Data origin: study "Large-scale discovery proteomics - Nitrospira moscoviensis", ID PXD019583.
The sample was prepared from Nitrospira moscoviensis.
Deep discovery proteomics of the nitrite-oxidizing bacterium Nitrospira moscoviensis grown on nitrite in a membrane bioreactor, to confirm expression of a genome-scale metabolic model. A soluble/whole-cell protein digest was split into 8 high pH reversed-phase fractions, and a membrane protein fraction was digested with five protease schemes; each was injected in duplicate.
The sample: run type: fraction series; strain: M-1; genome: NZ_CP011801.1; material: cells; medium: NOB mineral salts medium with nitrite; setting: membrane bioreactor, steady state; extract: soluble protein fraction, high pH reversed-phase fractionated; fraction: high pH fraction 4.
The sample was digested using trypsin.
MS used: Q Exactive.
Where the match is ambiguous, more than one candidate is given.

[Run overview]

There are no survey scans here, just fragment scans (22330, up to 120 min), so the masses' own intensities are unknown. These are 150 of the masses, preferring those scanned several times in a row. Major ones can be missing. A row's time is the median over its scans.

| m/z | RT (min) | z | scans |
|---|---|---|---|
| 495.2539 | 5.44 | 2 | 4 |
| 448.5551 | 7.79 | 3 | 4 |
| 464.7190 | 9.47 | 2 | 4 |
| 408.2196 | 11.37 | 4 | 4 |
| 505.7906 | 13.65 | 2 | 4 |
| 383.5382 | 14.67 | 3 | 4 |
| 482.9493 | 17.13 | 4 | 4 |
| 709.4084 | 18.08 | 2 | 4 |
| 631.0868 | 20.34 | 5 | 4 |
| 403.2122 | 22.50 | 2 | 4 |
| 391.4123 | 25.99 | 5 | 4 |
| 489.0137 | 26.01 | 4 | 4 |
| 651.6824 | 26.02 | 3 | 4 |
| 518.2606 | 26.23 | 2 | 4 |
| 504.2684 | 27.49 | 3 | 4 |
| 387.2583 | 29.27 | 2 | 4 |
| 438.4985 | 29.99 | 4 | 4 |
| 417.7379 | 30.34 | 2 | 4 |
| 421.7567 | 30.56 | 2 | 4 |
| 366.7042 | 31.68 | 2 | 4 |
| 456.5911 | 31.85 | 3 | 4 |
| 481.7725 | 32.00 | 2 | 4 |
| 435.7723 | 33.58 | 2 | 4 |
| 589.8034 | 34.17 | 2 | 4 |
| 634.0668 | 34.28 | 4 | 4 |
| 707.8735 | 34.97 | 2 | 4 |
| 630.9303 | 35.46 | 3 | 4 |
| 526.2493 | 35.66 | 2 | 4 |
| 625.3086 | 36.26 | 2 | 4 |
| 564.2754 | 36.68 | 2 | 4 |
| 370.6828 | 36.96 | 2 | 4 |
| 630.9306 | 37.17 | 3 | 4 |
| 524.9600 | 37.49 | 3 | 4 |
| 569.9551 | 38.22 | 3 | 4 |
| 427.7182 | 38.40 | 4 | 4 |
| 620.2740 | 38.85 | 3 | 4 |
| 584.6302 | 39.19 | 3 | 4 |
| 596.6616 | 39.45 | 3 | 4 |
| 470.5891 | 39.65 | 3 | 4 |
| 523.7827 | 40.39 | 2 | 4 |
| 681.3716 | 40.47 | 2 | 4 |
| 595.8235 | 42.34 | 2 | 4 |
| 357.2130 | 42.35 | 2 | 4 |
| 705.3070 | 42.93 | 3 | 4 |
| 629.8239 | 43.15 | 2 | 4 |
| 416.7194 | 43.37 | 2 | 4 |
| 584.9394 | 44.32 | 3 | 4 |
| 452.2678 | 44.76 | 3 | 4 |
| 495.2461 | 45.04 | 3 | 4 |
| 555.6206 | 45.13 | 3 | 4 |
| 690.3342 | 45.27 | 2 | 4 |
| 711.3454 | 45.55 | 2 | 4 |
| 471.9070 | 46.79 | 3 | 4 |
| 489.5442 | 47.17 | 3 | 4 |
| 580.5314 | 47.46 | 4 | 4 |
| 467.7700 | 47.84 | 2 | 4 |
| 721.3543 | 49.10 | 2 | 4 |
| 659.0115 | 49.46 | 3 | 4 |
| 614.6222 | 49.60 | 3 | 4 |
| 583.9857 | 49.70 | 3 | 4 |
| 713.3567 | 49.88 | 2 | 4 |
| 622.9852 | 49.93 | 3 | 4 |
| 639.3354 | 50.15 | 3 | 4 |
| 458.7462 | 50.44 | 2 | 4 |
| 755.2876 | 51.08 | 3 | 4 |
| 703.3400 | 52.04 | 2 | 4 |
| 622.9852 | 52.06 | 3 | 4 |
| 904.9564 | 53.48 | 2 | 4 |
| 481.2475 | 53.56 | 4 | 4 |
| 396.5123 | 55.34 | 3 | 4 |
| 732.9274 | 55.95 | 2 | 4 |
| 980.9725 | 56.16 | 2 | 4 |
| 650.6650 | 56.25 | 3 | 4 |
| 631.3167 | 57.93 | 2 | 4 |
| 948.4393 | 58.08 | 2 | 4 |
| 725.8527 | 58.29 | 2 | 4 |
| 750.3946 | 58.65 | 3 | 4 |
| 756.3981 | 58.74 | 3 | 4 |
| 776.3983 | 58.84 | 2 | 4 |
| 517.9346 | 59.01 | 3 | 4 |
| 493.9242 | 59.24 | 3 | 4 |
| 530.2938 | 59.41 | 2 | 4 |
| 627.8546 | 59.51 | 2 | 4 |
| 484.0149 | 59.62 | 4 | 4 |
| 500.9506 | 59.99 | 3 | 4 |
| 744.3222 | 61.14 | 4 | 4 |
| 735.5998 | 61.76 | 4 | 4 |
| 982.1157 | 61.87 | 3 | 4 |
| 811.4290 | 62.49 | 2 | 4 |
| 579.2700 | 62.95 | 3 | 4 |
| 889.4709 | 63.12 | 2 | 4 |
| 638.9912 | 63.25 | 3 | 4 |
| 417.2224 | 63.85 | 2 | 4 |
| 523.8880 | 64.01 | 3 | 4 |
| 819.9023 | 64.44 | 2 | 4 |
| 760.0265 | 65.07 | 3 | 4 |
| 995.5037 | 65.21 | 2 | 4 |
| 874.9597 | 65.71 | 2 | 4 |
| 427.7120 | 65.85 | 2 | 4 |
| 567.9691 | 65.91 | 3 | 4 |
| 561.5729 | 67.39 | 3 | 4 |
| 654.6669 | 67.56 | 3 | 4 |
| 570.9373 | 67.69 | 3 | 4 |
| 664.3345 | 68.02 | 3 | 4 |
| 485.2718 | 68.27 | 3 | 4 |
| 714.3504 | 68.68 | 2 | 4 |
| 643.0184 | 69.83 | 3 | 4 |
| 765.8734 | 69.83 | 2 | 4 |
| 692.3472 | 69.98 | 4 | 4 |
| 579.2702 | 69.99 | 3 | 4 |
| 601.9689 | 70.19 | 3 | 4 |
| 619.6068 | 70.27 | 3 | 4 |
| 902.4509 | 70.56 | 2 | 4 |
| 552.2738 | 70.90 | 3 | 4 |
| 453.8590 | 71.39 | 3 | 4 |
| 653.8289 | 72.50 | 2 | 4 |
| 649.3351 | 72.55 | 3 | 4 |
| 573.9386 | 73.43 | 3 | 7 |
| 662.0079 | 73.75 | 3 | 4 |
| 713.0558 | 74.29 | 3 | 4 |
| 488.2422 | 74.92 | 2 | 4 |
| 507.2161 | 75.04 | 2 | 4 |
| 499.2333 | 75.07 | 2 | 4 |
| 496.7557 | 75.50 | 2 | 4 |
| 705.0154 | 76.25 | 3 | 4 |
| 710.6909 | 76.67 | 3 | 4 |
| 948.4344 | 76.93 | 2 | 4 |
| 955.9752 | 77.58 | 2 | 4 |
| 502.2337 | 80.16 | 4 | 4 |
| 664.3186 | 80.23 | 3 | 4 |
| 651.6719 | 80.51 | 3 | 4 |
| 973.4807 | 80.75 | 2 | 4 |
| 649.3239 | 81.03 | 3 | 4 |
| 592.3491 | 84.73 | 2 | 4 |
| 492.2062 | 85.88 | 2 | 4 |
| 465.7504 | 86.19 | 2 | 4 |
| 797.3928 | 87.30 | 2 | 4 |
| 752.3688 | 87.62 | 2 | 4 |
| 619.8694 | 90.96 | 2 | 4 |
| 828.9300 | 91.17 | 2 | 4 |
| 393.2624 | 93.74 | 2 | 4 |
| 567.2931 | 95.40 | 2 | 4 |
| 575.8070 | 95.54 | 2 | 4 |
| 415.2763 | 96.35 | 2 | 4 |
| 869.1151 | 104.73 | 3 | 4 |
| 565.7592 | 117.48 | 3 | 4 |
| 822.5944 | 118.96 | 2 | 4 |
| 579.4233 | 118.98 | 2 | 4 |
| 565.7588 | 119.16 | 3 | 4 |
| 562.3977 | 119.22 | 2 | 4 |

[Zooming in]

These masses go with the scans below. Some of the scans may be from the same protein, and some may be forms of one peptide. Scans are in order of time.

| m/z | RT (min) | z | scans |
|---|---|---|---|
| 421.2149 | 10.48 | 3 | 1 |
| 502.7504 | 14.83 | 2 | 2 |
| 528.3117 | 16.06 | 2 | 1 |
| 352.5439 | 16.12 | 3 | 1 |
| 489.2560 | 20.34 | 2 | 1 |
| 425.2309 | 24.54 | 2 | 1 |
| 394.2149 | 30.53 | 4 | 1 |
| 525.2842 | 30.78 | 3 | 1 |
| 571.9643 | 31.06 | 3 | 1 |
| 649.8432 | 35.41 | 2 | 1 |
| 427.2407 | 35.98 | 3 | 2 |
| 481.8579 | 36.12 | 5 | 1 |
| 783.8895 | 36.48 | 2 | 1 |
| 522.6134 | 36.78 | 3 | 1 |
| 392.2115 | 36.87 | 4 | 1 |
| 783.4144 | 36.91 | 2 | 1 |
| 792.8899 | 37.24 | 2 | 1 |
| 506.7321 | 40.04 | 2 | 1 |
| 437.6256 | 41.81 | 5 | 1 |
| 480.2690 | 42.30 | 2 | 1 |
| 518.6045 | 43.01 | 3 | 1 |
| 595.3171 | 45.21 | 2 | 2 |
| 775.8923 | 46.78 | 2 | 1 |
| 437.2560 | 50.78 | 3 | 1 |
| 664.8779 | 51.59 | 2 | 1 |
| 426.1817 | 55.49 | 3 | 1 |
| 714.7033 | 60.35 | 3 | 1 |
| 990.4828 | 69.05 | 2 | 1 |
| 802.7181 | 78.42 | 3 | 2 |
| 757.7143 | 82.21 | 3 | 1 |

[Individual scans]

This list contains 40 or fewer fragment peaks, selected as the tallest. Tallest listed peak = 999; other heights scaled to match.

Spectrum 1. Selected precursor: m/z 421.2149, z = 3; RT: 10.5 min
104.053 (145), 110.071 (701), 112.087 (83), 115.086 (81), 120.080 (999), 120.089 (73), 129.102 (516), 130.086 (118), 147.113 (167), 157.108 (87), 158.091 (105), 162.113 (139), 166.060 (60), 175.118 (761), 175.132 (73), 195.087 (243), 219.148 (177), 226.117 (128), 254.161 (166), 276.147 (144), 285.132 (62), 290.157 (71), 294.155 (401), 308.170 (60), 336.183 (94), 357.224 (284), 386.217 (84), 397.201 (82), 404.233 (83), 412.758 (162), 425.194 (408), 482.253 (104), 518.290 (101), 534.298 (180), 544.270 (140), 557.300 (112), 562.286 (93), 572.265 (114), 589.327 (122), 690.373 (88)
Fragment matches: 104.053 imm(M); 110.071 imm(H); 120.080 imm(F); 129.102 y1-H2O; 130.086 y1-NH3; 147.113 y1; 195.087 b2; 276.147 b3-H2O; 294.155 b3; 397.201 a4; 425.194 b4; 518.290 y4; 544.270 a5; 572.265 b5; 589.327 y5; 690.373 y6
Matches:
- HGVMFTANKEK (99%)
Source protein: Putative octaheme cytochrome c (NITMOv2_1281, A0A0K2GA08)

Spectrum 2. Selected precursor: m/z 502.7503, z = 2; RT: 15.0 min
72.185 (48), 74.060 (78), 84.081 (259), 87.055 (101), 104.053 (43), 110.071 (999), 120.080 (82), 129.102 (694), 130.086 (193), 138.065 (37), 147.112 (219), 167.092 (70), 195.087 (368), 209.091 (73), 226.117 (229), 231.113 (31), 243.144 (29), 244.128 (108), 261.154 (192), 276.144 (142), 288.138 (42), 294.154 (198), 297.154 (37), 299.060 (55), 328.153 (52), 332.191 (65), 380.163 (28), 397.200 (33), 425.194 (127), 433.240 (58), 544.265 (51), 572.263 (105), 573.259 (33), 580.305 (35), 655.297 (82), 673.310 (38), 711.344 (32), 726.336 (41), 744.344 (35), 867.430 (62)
Relative to scan 1, this peptide measures about 257.14 Da lighter. The peaks in common include scan 1's b2, b3, b4, b5 and y1. Shifted by that mass: scan 1's y4 to 261.154 (y2 here), y5 to 332.191 (y3 here), y6 to 433.240 (y4 here).
Fragment matches: 74.060 imm(T); 84.081 imm(K-NH3); 87.055 imm(N); 104.053 imm(M); 110.071 imm(H); 120.080 imm(F); 129.102 y1-H2O; 130.086 y1-NH3; 147.112 y1; 167.092 a2; 195.087 b2; 231.113 VM internal; 243.144 y2-H2O; 244.128 y2-NH3; 261.154 y2; 276.144 b3-H2O; 288.138 GVM internal; 294.154 b3; 328.153 b6-H2O^2; 332.191 y3; 380.163 MFT internal; 397.200 y7-NH3^2; 425.194 b4; 433.240 y4; 544.265 a5; 572.263 b5; 580.305 y5; 655.297 b6-H2O; 673.310 b6; 711.344 y6; 726.336 b7-H2O; 744.344 b7; 867.430 y8
Matches:
- HGVMFTANK (99%)
Source protein: Putative octaheme cytochrome c (NITMOv2_1281, A0A0K2GA08)

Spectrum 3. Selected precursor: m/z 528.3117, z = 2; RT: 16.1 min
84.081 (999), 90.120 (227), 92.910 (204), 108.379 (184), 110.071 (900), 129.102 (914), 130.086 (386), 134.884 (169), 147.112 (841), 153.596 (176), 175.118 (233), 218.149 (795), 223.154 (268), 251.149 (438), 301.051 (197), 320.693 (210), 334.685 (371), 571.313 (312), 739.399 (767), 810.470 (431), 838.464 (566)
Fragment matches: 84.081 imm(K-NH3); 129.102 y1-H2O; 130.086 y1-NH3; 147.112 y1; 218.149 y2; 334.685 b6^2; 571.313 b5; 739.399 b7; 810.470 a8; 838.464 b8
Matches:
- VRDLSPAVAK (99%)
Source protein: Putative octaheme cytochrome c (NITMOv2_1281, A0A0K2GA08)

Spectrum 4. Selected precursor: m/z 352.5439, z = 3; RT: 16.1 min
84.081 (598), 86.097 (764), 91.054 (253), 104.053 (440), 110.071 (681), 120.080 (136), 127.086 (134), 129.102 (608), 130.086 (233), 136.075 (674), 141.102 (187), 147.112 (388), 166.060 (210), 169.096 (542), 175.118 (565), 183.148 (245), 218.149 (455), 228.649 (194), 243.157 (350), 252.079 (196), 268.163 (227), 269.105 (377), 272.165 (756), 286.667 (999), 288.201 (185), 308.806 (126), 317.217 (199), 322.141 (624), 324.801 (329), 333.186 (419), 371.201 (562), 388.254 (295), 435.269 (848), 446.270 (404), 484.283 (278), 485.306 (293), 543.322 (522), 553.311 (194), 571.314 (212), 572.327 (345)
Same neutral mass as scan 3, at another charge and at about the same time. Shared peaks include that scan's b5, y1 and y2.
Fragment matches: 84.081 imm(K-NH3); 86.097 imm(L/I); 120.080 b2-NH3^2; 129.102 y1-H2O; 130.086 y1-NH3; 147.112 y1; 218.149 y2; 243.157 y5^2; 268.163 PAV internal; 317.217 y3; 371.201 b3; 388.254 y4; 484.283 b4; 485.306 y5; 543.322 a5; 553.311 b5-H2O; 571.314 b5
Matches:
- VRDLSPAVAK (99%)
Source protein: Putative octaheme cytochrome c (NITMOv2_1281, A0A0K2GA08)

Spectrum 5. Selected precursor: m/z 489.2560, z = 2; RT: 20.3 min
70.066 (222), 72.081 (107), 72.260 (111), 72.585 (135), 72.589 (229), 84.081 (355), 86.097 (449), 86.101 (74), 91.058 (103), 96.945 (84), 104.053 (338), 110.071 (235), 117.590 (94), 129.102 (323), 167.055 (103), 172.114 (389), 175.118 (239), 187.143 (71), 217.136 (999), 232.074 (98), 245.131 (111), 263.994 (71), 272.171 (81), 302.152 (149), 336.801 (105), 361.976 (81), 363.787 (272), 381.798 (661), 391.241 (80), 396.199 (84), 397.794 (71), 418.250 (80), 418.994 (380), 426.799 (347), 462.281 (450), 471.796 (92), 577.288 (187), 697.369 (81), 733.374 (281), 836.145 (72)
Fragment matches: 72.081 imm(V); 84.081 imm(K-NH3); 86.097 imm(L/I); 104.053 imm(M); 129.102 y1-H2O; 217.136 a2; 245.131 b2; 302.152 b3; 577.288 y6; 733.374 y8
Matches:
- MIGVTGTNGK (90%)
Source protein: UDP-N-acetylmuramoyl-L-alanyl-D-glutamate--2,6-diaminopimelate ligase (murE, A0A0K2G7X0)

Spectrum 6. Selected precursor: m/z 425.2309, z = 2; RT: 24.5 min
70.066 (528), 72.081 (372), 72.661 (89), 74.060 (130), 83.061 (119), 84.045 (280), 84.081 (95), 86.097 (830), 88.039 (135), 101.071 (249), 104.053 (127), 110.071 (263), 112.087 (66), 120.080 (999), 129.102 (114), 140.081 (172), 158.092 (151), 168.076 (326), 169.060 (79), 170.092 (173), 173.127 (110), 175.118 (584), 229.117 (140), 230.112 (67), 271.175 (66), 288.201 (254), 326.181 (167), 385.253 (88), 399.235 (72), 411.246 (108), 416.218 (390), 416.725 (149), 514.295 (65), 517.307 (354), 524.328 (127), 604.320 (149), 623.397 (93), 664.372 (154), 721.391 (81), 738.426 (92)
Fragment matches: 74.060 imm(T); 84.045 imm(Q-NH3); 86.097 imm(L/I); 101.071 a1; 112.087 imm(R-NH3); 120.080 imm(F); 158.092 a2; 168.076 b2-H2O; 169.060 b2-NH3; 175.118 y1; 230.112 TQ internal; 271.175 y2-NH3; 288.201 y2; 399.235 y3-NH3; 517.307 y4; 664.372 y5; 721.391 y6
Matches:
- QGFTQLR (99%)
Source protein: Large ribosomal subunit protein bL21 (rplU, A0A0K2G982)

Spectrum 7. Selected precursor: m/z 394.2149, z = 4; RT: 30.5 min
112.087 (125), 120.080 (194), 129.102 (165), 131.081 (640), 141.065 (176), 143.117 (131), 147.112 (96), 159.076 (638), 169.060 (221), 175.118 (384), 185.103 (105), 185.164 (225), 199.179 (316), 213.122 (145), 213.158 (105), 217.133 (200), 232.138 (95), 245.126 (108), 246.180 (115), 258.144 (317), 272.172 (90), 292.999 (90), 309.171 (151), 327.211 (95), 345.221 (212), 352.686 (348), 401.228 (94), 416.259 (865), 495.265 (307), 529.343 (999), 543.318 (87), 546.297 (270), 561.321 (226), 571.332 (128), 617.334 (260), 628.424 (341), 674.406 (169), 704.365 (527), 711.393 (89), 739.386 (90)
Fragment matches: 112.087 imm(R-NH3); 120.080 imm(F); 159.076 a2; 169.060 b2-H2O; 175.118 y1; 309.171 y5^2; 327.211 GLR internal; 352.686 y6^2; 401.228 RPF internal; 495.265 b5-H2O; 546.297 y4; 617.334 y5; 704.365 y6; 739.386 b7-H2O
Matches:
- EGGLRPFISAENKR (90%)
Source protein: Putative octaheme cytochrome c (NITMOv2_1281, A0A0K2GA08)
Looks chimeric with: SAVLALGR [z=2] - 232.138 y2; 258.144 b3; 345.221 y3; 416.259 y4; 529.343 y5

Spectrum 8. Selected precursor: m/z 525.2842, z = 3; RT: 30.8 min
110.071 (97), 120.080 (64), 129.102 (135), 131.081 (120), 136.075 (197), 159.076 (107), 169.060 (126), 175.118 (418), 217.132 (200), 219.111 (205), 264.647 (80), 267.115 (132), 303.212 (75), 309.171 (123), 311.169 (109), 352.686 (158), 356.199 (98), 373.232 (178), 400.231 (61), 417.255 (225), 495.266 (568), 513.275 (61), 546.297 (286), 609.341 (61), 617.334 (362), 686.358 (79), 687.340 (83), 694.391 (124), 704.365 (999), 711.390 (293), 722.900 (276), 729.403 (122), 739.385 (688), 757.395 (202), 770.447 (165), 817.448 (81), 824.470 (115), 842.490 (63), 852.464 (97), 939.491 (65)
Same neutral mass as scan 7, in a different charge state and at about the same time. Shared peaks include scan 7's y1, y4, y5, y5^2, y6 and y6^2.
Fragment matches: 120.080 imm(F); 159.076 a2; 169.060 b2-H2O; 175.118 y1; 264.647 y4-H2O^2; 303.212 y2; 309.171 y5^2; 352.686 y6^2; 400.231 y3-NH3; 417.255 y3; 495.266 b5-H2O; 513.275 b5; 546.297 y4; 609.341 y10^2; 617.334 y5; 686.358 y6-H2O; 687.340 y6-NH3; 694.391 y12^2; 704.365 y6; 722.900 y13^2; 729.403 a7; 739.385 b7-H2O; 757.395 b7; 817.448 y7; 852.464 b8-H2O; 939.491 b9-H2O
Matches:
- EGGLRPFISAENKR (99%)
Source protein: Putative octaheme cytochrome c (NITMOv2_1281, A0A0K2GA08)

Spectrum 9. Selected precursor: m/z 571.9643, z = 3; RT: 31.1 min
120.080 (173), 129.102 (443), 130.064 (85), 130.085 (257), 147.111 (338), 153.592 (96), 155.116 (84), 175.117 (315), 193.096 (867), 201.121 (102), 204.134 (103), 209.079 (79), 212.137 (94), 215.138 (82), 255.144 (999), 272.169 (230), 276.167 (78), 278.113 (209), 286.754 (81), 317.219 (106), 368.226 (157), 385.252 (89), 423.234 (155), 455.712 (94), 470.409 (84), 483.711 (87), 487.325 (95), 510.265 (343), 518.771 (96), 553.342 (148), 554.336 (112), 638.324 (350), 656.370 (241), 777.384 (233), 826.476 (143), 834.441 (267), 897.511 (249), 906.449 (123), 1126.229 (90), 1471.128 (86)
Fragment matches: no assignments
Matches: not identified

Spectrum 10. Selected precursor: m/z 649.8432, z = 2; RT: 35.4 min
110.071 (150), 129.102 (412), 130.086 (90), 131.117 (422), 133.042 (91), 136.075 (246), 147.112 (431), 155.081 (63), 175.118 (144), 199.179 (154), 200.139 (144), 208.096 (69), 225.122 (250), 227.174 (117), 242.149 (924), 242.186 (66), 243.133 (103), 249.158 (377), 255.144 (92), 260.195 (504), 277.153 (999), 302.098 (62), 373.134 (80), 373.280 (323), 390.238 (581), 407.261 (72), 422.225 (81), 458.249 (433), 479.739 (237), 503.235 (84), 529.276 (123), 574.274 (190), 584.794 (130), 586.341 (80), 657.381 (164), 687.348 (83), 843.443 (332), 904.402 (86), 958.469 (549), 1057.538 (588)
Fragment matches: no assignments
Matches: unidentified

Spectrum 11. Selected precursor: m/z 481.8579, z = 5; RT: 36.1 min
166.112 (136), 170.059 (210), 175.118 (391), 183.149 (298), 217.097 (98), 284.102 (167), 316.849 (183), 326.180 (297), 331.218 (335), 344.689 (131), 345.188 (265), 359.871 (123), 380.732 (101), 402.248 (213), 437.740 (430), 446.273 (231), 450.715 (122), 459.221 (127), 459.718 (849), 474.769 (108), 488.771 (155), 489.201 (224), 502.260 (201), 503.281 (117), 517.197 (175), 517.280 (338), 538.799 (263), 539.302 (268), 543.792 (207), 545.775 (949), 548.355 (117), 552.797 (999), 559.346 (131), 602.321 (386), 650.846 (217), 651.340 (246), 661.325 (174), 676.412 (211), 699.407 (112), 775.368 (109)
Fragment matches: 166.112 y2^2; 175.118 y1; 326.180 b9^3; 331.218 y2; 344.689 y5^2; 345.188 b10^3; 437.740 y7^2; 488.771 b9^2; 502.260 y8^2; 517.280 b10^2; 543.792 b11-H2O^2; 545.775 y9^2; 552.797 b11^2; 602.321 y10^2; 650.846 y11^2
Matches:
- GTDKRPALHGAPLSESVIEDRR via the M+1 peak (90%)
Source protein: Antitoxin (NITMOv2_1541, A0A0K2GAH6)

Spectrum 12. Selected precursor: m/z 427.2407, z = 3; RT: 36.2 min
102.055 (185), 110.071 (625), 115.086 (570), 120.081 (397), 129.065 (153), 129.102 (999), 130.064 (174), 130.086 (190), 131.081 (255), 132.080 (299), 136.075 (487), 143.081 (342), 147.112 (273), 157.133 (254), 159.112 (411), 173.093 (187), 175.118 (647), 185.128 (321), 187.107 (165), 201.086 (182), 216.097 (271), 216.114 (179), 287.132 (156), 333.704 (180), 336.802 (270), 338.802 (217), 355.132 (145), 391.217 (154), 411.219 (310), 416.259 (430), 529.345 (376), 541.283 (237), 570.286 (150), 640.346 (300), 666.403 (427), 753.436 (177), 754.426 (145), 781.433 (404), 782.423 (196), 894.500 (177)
Fragment matches: 110.071 imm(H); 159.112 a2; 175.118 y1; 187.107 b2; 216.097 SAG internal; 287.132 SAGA internal; 333.704 y6^2; 391.217 y7^2; 416.259 y4; 529.345 y5; 666.403 y6; 781.433 y7
Matches:
- VSAGAIDHIAVAR (99%)
Source protein: Putative TrmH family tRNA/rRNA methyltransferase YacO (yacO, A0A0K2GJM8)

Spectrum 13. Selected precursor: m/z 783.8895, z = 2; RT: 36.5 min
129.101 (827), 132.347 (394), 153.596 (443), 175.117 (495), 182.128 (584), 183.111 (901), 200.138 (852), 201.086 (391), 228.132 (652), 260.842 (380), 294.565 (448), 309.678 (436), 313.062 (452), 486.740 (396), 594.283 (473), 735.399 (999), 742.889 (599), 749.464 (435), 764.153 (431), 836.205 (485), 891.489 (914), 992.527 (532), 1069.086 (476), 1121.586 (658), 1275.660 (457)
Fragment matches: 175.117 y1; 200.138 a2; 228.132 b2; 735.399 y7; 891.489 y9; 992.527 y10; 1121.586 y11
Matches:
- QVAM(ox)ETGVSASTLTR (90%)
Source protein: XRE family transcriptional regulator (NITMOv2_4844, A0A0K2GKR1)

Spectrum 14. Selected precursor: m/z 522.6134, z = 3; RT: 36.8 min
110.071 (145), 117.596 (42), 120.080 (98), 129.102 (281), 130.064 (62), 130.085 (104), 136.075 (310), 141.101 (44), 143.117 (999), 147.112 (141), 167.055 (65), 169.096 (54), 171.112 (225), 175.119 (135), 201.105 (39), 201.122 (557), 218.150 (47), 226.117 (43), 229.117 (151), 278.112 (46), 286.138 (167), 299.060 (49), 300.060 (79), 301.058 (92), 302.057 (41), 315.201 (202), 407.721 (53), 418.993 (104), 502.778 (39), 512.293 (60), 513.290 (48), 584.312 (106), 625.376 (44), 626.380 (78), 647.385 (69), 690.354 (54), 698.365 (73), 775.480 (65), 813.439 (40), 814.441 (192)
Fragment matches: 120.080 imm(F); 129.102 y1-H2O; 130.085 y1-NH3; 136.075 imm(Y); 141.101 PA-CO internal; 143.117 a2; 147.112 y1; 169.096 PA internal; 171.112 b2; 201.122 y2-NH3; 218.150 y2; 229.117 ID internal; 278.112 YN internal; 286.138 b3; 315.201 y3; 502.778 y9^2; 584.312 y10^2; 647.385 y6; 698.365 y12^2; 775.480 y7
Matches:
- GIDLYNDKFGKPAK (99%)
Source protein: Putative octaheme cytochrome c (NITMOv2_1281, A0A0K2GA08)

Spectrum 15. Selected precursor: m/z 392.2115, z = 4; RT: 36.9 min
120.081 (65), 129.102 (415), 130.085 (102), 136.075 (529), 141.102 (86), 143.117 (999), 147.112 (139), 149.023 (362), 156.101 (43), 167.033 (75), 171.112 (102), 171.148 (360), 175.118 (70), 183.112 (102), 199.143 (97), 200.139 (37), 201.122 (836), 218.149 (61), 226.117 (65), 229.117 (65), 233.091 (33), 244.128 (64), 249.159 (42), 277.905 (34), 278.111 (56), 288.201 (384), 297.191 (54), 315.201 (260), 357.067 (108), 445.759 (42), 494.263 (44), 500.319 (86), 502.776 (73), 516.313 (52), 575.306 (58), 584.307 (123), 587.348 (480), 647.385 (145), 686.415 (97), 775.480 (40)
The same neutral mass as scan 14, in a different charge state and at about the same time. Recurring here: that scan's b2, y1, y2, y3, y6, y7, y9^2 and y10^2.
Fragment matches: 120.081 imm(F); 129.102 y1-H2O; 130.085 y1-NH3; 136.075 imm(Y); 143.117 a2; 147.112 y1; 171.112 b2; 200.139 y2-H2O; 201.122 y2-NH3; 218.149 y2; 229.117 ID internal; 244.128 DK internal; 278.111 YN internal; 297.191 y3-H2O; 315.201 y3; 445.759 y8^2; 494.263 y9-NH3^2; 500.319 y5; 502.776 y9^2; 575.306 y10-H2O^2; 584.307 y10^2; 647.385 y6; 775.480 y7
Matches:
- GIDLYNDKFGKPAK (99%)
Source protein: Putative octaheme cytochrome c (NITMOv2_1281, A0A0K2GA08)

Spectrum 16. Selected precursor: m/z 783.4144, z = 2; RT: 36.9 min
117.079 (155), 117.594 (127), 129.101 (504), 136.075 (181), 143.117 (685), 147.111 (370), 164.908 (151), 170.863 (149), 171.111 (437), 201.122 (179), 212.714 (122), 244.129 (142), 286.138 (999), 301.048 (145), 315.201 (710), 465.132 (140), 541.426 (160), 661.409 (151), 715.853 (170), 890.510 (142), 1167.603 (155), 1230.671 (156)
The same neutral mass as scan 15, at another charge and at about the same time. The peaks in common include scan 15's b2, y1 and y3.
Fragment matches: 129.101 y1-H2O; 136.075 imm(Y); 143.117 a2; 147.111 y1; 171.111 b2; 201.122 y2-NH3; 244.129 DK internal; 286.138 b3; 315.201 y3; 890.510 y8; 1167.603 y10
Matches:
- GIDLYNDKFGKPAK (90%)
Source protein: Putative octaheme cytochrome c (NITMOv2_1281, A0A0K2GA08)

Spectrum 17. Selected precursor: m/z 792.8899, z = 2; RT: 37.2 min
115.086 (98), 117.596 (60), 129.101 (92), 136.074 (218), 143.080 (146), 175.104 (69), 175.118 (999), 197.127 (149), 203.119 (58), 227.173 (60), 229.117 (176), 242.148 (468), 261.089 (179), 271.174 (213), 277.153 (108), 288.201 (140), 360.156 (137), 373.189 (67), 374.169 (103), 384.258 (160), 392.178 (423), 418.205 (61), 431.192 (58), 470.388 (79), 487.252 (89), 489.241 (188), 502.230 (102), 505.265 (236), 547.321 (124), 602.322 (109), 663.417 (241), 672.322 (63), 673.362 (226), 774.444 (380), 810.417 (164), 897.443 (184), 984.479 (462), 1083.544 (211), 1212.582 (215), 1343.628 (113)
Fragment matches: 115.086 a2; 143.080 b2; 175.118 y1; 229.117 EV internal; 242.148 b3; 261.089 ME internal; 360.156 VME internal; 373.189 b4; 418.205 y3; 431.192 AVME internal; 489.241 y4; 502.230 b5; 602.322 y5; 672.322 y12^2; 673.362 y6; 810.417 y7; 897.443 y8; 984.479 y9; 1083.544 y10; 1212.582 y11; 1343.628 y12
Matches:
- AAVMEVSSHALAQDR (99%)
Source protein: UDP-N-acetylmuramoyl-L-alanyl-D-glutamate--2,6-diaminopimelate ligase (murE, A0A0K2G7X0)

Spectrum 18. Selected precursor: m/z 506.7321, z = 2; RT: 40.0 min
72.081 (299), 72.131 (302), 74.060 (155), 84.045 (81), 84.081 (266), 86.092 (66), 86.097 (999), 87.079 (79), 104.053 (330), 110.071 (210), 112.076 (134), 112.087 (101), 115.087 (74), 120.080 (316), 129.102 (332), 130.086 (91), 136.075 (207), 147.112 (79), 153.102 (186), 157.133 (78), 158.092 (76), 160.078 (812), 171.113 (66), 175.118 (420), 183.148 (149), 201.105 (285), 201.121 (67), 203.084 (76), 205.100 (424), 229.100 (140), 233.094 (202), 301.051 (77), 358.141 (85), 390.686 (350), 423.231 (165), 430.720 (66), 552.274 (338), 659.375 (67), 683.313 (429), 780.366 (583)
Fragment matches: 74.060 imm(T); 84.045 imm(E-H2O); 104.053 imm(M); 112.087 imm(R-NH3); 120.080 imm(F); 158.092 y1-NH3; 175.118 y1; 205.100 a2; 233.094 b2; 358.141 PME internal; 390.686 y6^2; 423.231 y3; 552.274 y4; 683.313 y5; 780.366 y6
Matches:
- MTPMETFR (99%)
Source protein: Heat shock protein, Hsp20 family (NITMOv2_2172, A0A0K2GCK4)

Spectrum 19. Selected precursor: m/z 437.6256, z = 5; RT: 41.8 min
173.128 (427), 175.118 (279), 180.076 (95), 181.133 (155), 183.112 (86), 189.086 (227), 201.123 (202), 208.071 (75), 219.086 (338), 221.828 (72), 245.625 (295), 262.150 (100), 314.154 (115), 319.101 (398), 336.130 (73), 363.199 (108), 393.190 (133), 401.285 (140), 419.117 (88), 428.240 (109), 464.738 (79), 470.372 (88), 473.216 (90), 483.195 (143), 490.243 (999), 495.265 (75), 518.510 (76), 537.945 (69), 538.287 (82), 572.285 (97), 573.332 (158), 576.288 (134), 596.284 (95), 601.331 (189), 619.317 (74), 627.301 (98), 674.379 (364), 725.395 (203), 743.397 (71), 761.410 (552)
Fragment matches: 173.128 a2; 175.118 y1; 183.112 b2-H2O; 189.086 ST internal; 201.123 b2; 245.625 y4^2; 262.150 y2; 314.154 y5^2; 393.190 y3; 464.738 y8^2; 473.216 y4-NH3; 490.243 y4; 537.945 y14^3; 572.285 b10^2; 576.288 y15^3; 627.301 y5
Matches:
- LSEKDEGRVELLSTHPMSR (99%)
Source protein: Putative Peptidase, family M48 (NITMOv2_4560, A0A0K2GJA6)
Looks chimeric with: ISTGDLLR [z=2] - 401.285 y3; 573.332 y5; 674.379 y6; 761.410 y7

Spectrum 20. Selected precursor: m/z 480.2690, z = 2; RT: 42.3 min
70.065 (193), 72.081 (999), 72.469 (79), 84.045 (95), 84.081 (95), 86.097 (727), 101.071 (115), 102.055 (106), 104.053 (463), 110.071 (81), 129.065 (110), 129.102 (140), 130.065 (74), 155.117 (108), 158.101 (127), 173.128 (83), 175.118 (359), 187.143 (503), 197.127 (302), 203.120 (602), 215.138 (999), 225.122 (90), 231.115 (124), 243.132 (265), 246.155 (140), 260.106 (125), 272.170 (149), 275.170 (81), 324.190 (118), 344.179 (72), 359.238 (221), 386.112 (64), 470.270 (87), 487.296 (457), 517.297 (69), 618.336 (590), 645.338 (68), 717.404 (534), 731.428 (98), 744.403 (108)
Fragment matches: 72.081 imm(V); 84.045 imm(E-H2O); 86.097 imm(L/I); 101.071 imm(Q); 102.055 a1; 104.053 imm(M); 175.118 y1; 203.120 VM-CO internal; 215.138 a2; 225.122 b2-H2O; 231.115 VM internal; 243.132 b2; 246.155 y2; 260.106 MQ internal; 324.190 b3-H2O; 359.238 y3; 470.270 y4-NH3; 487.296 y4; 618.336 y5; 717.404 y6
Matches:
- EIVMQLAR (99%)
Source protein: branched-chain-amino-acid transaminase (ilvE, A0A0K2GI80)

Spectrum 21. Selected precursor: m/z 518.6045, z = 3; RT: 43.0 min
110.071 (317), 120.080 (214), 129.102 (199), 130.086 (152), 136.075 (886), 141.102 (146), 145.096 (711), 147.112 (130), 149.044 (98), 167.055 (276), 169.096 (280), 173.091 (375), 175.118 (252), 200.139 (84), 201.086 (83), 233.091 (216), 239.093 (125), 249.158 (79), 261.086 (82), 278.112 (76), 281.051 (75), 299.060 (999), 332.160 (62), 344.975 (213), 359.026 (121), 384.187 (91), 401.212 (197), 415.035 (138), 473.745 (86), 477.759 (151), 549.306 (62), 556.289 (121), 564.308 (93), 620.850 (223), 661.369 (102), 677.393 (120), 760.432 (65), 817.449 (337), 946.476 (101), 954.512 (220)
Fragment matches: 110.071 imm(H); 120.080 imm(F); 145.096 a2; 173.091 b2; 175.118 y1; 384.187 y3-NH3; 401.212 y3; 477.759 y8^2; 661.369 y5; 760.432 y6; 817.449 y7; 954.512 y8
Matches:
- TAEAAGVHGVFIPER (99%)
Source protein: Putative TrmH family tRNA/rRNA methyltransferase YacO (yacO, A0A0K2GJM8)

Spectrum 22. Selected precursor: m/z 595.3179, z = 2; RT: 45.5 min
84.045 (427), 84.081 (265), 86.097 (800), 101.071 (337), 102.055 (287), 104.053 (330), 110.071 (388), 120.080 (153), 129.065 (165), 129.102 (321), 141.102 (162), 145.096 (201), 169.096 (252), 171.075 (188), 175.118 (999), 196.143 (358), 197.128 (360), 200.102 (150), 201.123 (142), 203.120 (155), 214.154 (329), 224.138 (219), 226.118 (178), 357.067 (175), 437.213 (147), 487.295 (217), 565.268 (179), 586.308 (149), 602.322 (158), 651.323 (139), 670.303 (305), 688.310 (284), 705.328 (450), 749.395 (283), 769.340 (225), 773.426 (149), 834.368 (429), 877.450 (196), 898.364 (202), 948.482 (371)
Fragment matches: 84.045 imm(Q-NH3); 86.097 imm(L/I); 101.071 a1; 120.080 imm(F); 175.118 y1; 214.154 a2; 224.138 b2-H2O; 487.295 y4; 586.308 precursor-H2O^2; 602.322 y5; 749.395 y6; 877.450 y7; 948.482 y8
Matches:
- QLAQFDQAIR (99%)
Source protein: Alanine racemase (alr, A0A0K2GBC5)

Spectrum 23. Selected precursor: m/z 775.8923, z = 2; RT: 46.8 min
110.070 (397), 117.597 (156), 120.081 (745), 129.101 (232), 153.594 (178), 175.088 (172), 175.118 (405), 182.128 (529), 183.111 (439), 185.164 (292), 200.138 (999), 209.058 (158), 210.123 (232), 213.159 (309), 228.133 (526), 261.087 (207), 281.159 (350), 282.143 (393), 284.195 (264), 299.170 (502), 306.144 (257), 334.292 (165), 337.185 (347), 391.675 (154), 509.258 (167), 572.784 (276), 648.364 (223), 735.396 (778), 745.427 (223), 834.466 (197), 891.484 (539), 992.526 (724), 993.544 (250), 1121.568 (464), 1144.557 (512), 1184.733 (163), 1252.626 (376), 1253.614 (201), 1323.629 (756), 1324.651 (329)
Against scan 13, this peptide measures about 15.99 Da lighter. Recurring here: that scan's b2, y1, y7, y9, y10 and y11.
Fragment matches: 175.118 y1; 200.138 a2; 210.123 b2-H2O; 228.133 b2; 261.087 ME internal; 281.159 b3-H2O; 282.143 b3-NH3; 299.170 b3; 648.364 y6; 735.396 y7; 834.466 y8; 891.484 y9; 992.526 y10; 1121.568 y11
Matches:
- QVAMETGVSASTLTR (99%)
Source protein: XRE family transcriptional regulator (NITMOv2_4844, A0A0K2GKR1)

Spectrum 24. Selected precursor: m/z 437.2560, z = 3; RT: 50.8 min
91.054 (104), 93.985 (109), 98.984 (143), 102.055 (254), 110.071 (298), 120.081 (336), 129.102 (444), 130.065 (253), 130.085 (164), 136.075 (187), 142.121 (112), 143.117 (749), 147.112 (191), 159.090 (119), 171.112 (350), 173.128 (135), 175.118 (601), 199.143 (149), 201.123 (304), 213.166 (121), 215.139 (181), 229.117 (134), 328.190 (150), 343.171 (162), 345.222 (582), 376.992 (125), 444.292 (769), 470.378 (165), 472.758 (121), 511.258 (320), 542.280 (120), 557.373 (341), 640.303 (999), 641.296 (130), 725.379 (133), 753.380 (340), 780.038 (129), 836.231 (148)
Fragment matches: 102.055 imm(E); 143.117 VA-CO internal; 171.112 VA internal; 175.118 y1; 328.190 y3-NH3; 343.171 b3; 345.222 y3; 444.292 y4; 511.258 b5; 557.373 y5; 640.303 b6; 753.380 b7
Matches:
- DRAPAELLVAVR (99%)
Source protein: Transcriptional regulator, LuxR family (NITMOv2_0507, A0A0K2G7L7)

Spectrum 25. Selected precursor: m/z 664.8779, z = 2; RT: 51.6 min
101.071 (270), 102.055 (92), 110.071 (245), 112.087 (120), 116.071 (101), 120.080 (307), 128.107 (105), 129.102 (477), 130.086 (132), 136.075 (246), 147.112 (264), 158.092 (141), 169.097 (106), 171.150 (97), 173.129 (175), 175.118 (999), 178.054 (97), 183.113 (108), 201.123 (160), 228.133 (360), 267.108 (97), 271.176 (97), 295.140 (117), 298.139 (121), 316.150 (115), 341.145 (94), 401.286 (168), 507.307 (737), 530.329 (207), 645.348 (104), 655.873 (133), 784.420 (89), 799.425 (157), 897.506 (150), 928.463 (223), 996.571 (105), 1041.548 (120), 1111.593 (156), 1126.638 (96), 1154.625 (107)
Fragment matches: 102.055 imm(E); 112.087 imm(R-NH3); 158.092 y1-NH3; 173.129 a2; 175.118 y1; 183.113 b2-H2O; 201.123 b2; 271.176 y2-NH3; 298.139 b3-H2O; 316.150 b3; 401.286 y3; 507.307 y8^2; 530.329 y4; 645.348 y5; 655.873 precursor-H2O^2; 784.420 y6-NH3; 799.425 b7; 897.506 y7-NH3; 928.463 b8; 996.571 y8-NH3; 1041.548 b9; 1111.593 y9-NH3; 1126.638 a10; 1154.625 b10
Matches:
- VTDVLRDEILR (99%)
Source protein: Lipopolysaccharide core biosynthesis glycosyltransferase WaaE (waaE, A0A0K2GH34)

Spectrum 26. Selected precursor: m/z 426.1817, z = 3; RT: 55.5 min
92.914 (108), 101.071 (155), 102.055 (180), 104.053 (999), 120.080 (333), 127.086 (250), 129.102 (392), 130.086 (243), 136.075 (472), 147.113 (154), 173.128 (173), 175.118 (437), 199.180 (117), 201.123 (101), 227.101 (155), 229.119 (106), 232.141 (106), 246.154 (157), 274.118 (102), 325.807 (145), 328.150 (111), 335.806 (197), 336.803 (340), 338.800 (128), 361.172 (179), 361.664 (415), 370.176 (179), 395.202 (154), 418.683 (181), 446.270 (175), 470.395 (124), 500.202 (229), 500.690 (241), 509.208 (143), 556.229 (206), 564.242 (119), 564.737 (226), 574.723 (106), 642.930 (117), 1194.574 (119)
Fragment matches: no assignments
Matches: no peptide assigned

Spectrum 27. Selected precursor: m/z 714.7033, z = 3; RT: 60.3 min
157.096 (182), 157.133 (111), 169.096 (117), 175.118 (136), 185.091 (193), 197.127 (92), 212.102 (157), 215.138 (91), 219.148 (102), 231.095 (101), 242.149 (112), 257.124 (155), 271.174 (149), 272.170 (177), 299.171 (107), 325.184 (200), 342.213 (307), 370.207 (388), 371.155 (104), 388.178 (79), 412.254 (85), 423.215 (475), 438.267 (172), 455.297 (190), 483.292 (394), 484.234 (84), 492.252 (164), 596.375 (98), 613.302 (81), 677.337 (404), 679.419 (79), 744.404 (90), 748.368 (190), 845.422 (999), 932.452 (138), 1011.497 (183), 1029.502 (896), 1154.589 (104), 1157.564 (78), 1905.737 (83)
Fragment matches: 157.096 PS-CO internal; 169.096 PA internal; 175.118 y1; 185.091 PS internal; 197.127 IT-H2O internal; 215.138 IT internal; 231.095 TE internal; 242.149 AGL internal; 257.124 b4; 272.170 y2; 299.171 GAGL internal; 342.213 a5; 370.207 b5; 423.215 y8^2; 455.297 a6; 483.292 b6; 492.252 y4; 596.375 b7; 677.337 y6; 679.419 b8-H2O; 748.368 y7; 845.422 y8; 932.452 y9; 1011.497 y10-H2O; 1029.502 y10; 1157.564 y11
Matches:
- AGAGLIITEGTQPSPAGQGYPR via the M+1 peak (99%)
Source protein: N-ethylmaleimide reductase (nemA, A0A0K2G676)

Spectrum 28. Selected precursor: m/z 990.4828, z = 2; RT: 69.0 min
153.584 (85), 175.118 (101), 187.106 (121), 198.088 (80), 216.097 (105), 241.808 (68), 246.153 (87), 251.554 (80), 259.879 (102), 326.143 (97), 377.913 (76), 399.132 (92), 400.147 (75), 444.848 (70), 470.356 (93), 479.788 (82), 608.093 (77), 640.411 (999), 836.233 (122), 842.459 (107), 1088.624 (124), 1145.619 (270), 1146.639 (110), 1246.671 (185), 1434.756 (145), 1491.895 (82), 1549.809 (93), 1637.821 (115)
Fragment matches: 175.118 y1; 198.088 b3-H2O; 216.097 b3; 246.153 y2; 326.143 b4-H2O; 640.411 y6; 842.459 y8; 1088.624 y10; 1145.619 y11; 1246.671 y12; 1434.756 y14; 1549.809 y15
Matches:
- AGSQSDSTTGVFSDPILAAR (99%)
Source protein: Sensory sigma-54 dependent transcriptional regulator (NITMOv2_3989, A0A0K2GHD5)

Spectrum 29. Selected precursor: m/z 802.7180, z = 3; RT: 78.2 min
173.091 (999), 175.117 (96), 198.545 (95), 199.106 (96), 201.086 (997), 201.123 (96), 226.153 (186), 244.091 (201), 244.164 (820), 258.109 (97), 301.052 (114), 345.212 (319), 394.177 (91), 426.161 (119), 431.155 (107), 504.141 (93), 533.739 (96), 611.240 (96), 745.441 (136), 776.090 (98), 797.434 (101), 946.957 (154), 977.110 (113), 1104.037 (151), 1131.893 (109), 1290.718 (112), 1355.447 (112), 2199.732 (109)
Fragment matches: 173.091 a2; 199.106 TP internal; 201.086 b2; 201.123 VT internal; 226.153 y2-H2O; 244.091 AGD internal; 244.164 y2; 258.109 EAG internal; 345.212 y3; 426.161 b5-H2O; 745.441 y7; 1290.718 y12
Matches:
- AEAGDADAYDHEGFLVSTLVTPK (60%)
Source protein: Putative octaheme cytochrome c (NITMOv2_1281, A0A0K2GA08), if the peptide is right

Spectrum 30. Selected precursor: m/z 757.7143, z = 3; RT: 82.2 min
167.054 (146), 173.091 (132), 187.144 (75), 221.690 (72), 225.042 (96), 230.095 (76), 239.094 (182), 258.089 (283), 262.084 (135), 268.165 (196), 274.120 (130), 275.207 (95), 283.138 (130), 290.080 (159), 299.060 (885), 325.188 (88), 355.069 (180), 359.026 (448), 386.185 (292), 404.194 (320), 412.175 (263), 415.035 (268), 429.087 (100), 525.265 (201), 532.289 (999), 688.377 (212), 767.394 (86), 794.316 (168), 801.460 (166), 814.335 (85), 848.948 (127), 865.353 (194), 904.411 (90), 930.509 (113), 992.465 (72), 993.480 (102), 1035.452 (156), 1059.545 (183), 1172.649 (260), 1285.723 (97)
Fragment matches: 173.091 b2; 268.165 b3-H2O; 275.207 y2; 283.138 PAN internal; 386.185 PC(cam)K internal; 525.265 PANEI internal; 532.289 y4; 688.377 y6; 801.460 y7; 848.948 y15^2; 930.509 y8; 993.480 y17^2; 1059.545 y9; 1285.723 y11
Matches:
- ATIC(cam)EPANEILEEIGVPC(cam)KK (99%)
Source protein: Thiamine thiazole synthase (thi4, A0A0K2G8T3)

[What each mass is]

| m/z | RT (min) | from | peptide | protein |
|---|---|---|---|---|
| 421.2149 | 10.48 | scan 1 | HGVMFTANKEK | Putative octaheme cytochrome c (A0A0K2GA08) |
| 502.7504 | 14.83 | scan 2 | HGVMFTANK | Putative octaheme cytochrome c (A0A0K2GA08) |
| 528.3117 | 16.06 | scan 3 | VRDLSPAVAK | Putative octaheme cytochrome c (A0A0K2GA08) |
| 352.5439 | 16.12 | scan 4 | VRDLSPAVAK | Putative octaheme cytochrome c (A0A0K2GA08) |
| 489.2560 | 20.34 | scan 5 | MIGVTGTNGK | murE |
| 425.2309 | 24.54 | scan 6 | QGFTQLR | rplU |
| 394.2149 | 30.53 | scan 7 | EGGLRPFISAENKR | Putative octaheme cytochrome c (A0A0K2GA08) |
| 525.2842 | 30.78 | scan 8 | EGGLRPFISAENKR | Putative octaheme cytochrome c (A0A0K2GA08) |
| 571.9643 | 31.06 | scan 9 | unlabelled | - |
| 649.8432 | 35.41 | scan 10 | unlabelled | - |
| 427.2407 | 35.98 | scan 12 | VSAGAIDHIAVAR | yacO |
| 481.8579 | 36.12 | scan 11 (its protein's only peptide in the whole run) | GTDKRPALHGAPLSESVIEDRR via the M+1 peak | Antitoxin (A0A0K2GAH6) (rests on one peptide) |
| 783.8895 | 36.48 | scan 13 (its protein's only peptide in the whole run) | QVAM(ox)ETGVSASTLTR | XRE family transcriptional regulator (A0A0K2GKR1) (rests on one peptide) |
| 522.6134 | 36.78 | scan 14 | GIDLYNDKFGKPAK | Putative octaheme cytochrome c (A0A0K2GA08) |
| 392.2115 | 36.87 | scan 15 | GIDLYNDKFGKPAK | Putative octaheme cytochrome c (A0A0K2GA08) |
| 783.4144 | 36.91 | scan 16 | GIDLYNDKFGKPAK | Putative octaheme cytochrome c (A0A0K2GA08) |
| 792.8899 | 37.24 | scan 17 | AAVMEVSSHALAQDR | murE |
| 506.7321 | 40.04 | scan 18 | MTPMETFR | Heat shock protein, Hsp20 family (A0A0K2GCK4) |
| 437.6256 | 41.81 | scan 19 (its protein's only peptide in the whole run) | LSEKDEGRVELLSTHPMSR | Putative Peptidase, family M48 (A0A0K2GJA6) (rests on one peptide) |
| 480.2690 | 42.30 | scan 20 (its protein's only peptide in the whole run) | EIVMQLAR | ilvE (rests on one peptide) |
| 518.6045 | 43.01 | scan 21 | TAEAAGVHGVFIPER | yacO |
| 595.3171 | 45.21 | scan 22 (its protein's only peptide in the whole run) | QLAQFDQAIR | alr (rests on one peptide) |
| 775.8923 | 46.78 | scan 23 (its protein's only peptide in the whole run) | QVAMETGVSASTLTR | XRE family transcriptional regulator (A0A0K2GKR1) (rests on one peptide) |
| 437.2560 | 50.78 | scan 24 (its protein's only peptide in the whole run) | DRAPAELLVAVR | Transcriptional regulator, LuxR family (A0A0K2G7L7) (rests on one peptide) |
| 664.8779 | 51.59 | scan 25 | VTDVLRDEILR | waaE |
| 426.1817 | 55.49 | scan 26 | unlabelled | - |
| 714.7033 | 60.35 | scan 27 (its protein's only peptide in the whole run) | AGAGLIITEGTQPSPAGQGYPR via the M+1 peak | nemA (rests on one peptide) |
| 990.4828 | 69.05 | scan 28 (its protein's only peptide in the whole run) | AGSQSDSTTGVFSDPILAAR | Sensory sigma-54 dependent transcriptional regulator (A0A0K2GHD5) (rests on one peptide) |
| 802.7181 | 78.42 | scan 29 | AEAGDADAYDHEGFLVSTLVTPK (uncertain) | Putative octaheme cytochrome c (A0A0K2GA08), if the peptide is right |
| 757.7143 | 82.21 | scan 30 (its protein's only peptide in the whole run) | ATIC(cam)EPANEILEEIGVPC(cam)KK | thi4 (rests on one peptide) |

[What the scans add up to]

- Scans 1, 2, 3, 4, 7, 8, 14, 15 and 16: 5 peptides of Putative octaheme cytochrome c (NITMOv2_1281, A0A0K2GA08). These scans cover residues 54-67, 249-259, 346-359 and 427-436 of its 474 residues. Scan 29 may belong here too.
- Scans 5 and 17: 2 peptides of UDP-N-acetylmuramoyl-L-alanyl-D-glutamate--2,6-diaminopimelate ligase (murE, A0A0K2G7X0). These scans cover residues 108-117 and 176-190 of its 500 residues.
- Scans 12 and 21: 2 peptides of Putative TrmH family tRNA/rRNA methyltransferase YacO (yacO, A0A0K2GJM8). These scans cover residues 122-136 and 148-160 of its 256 residues.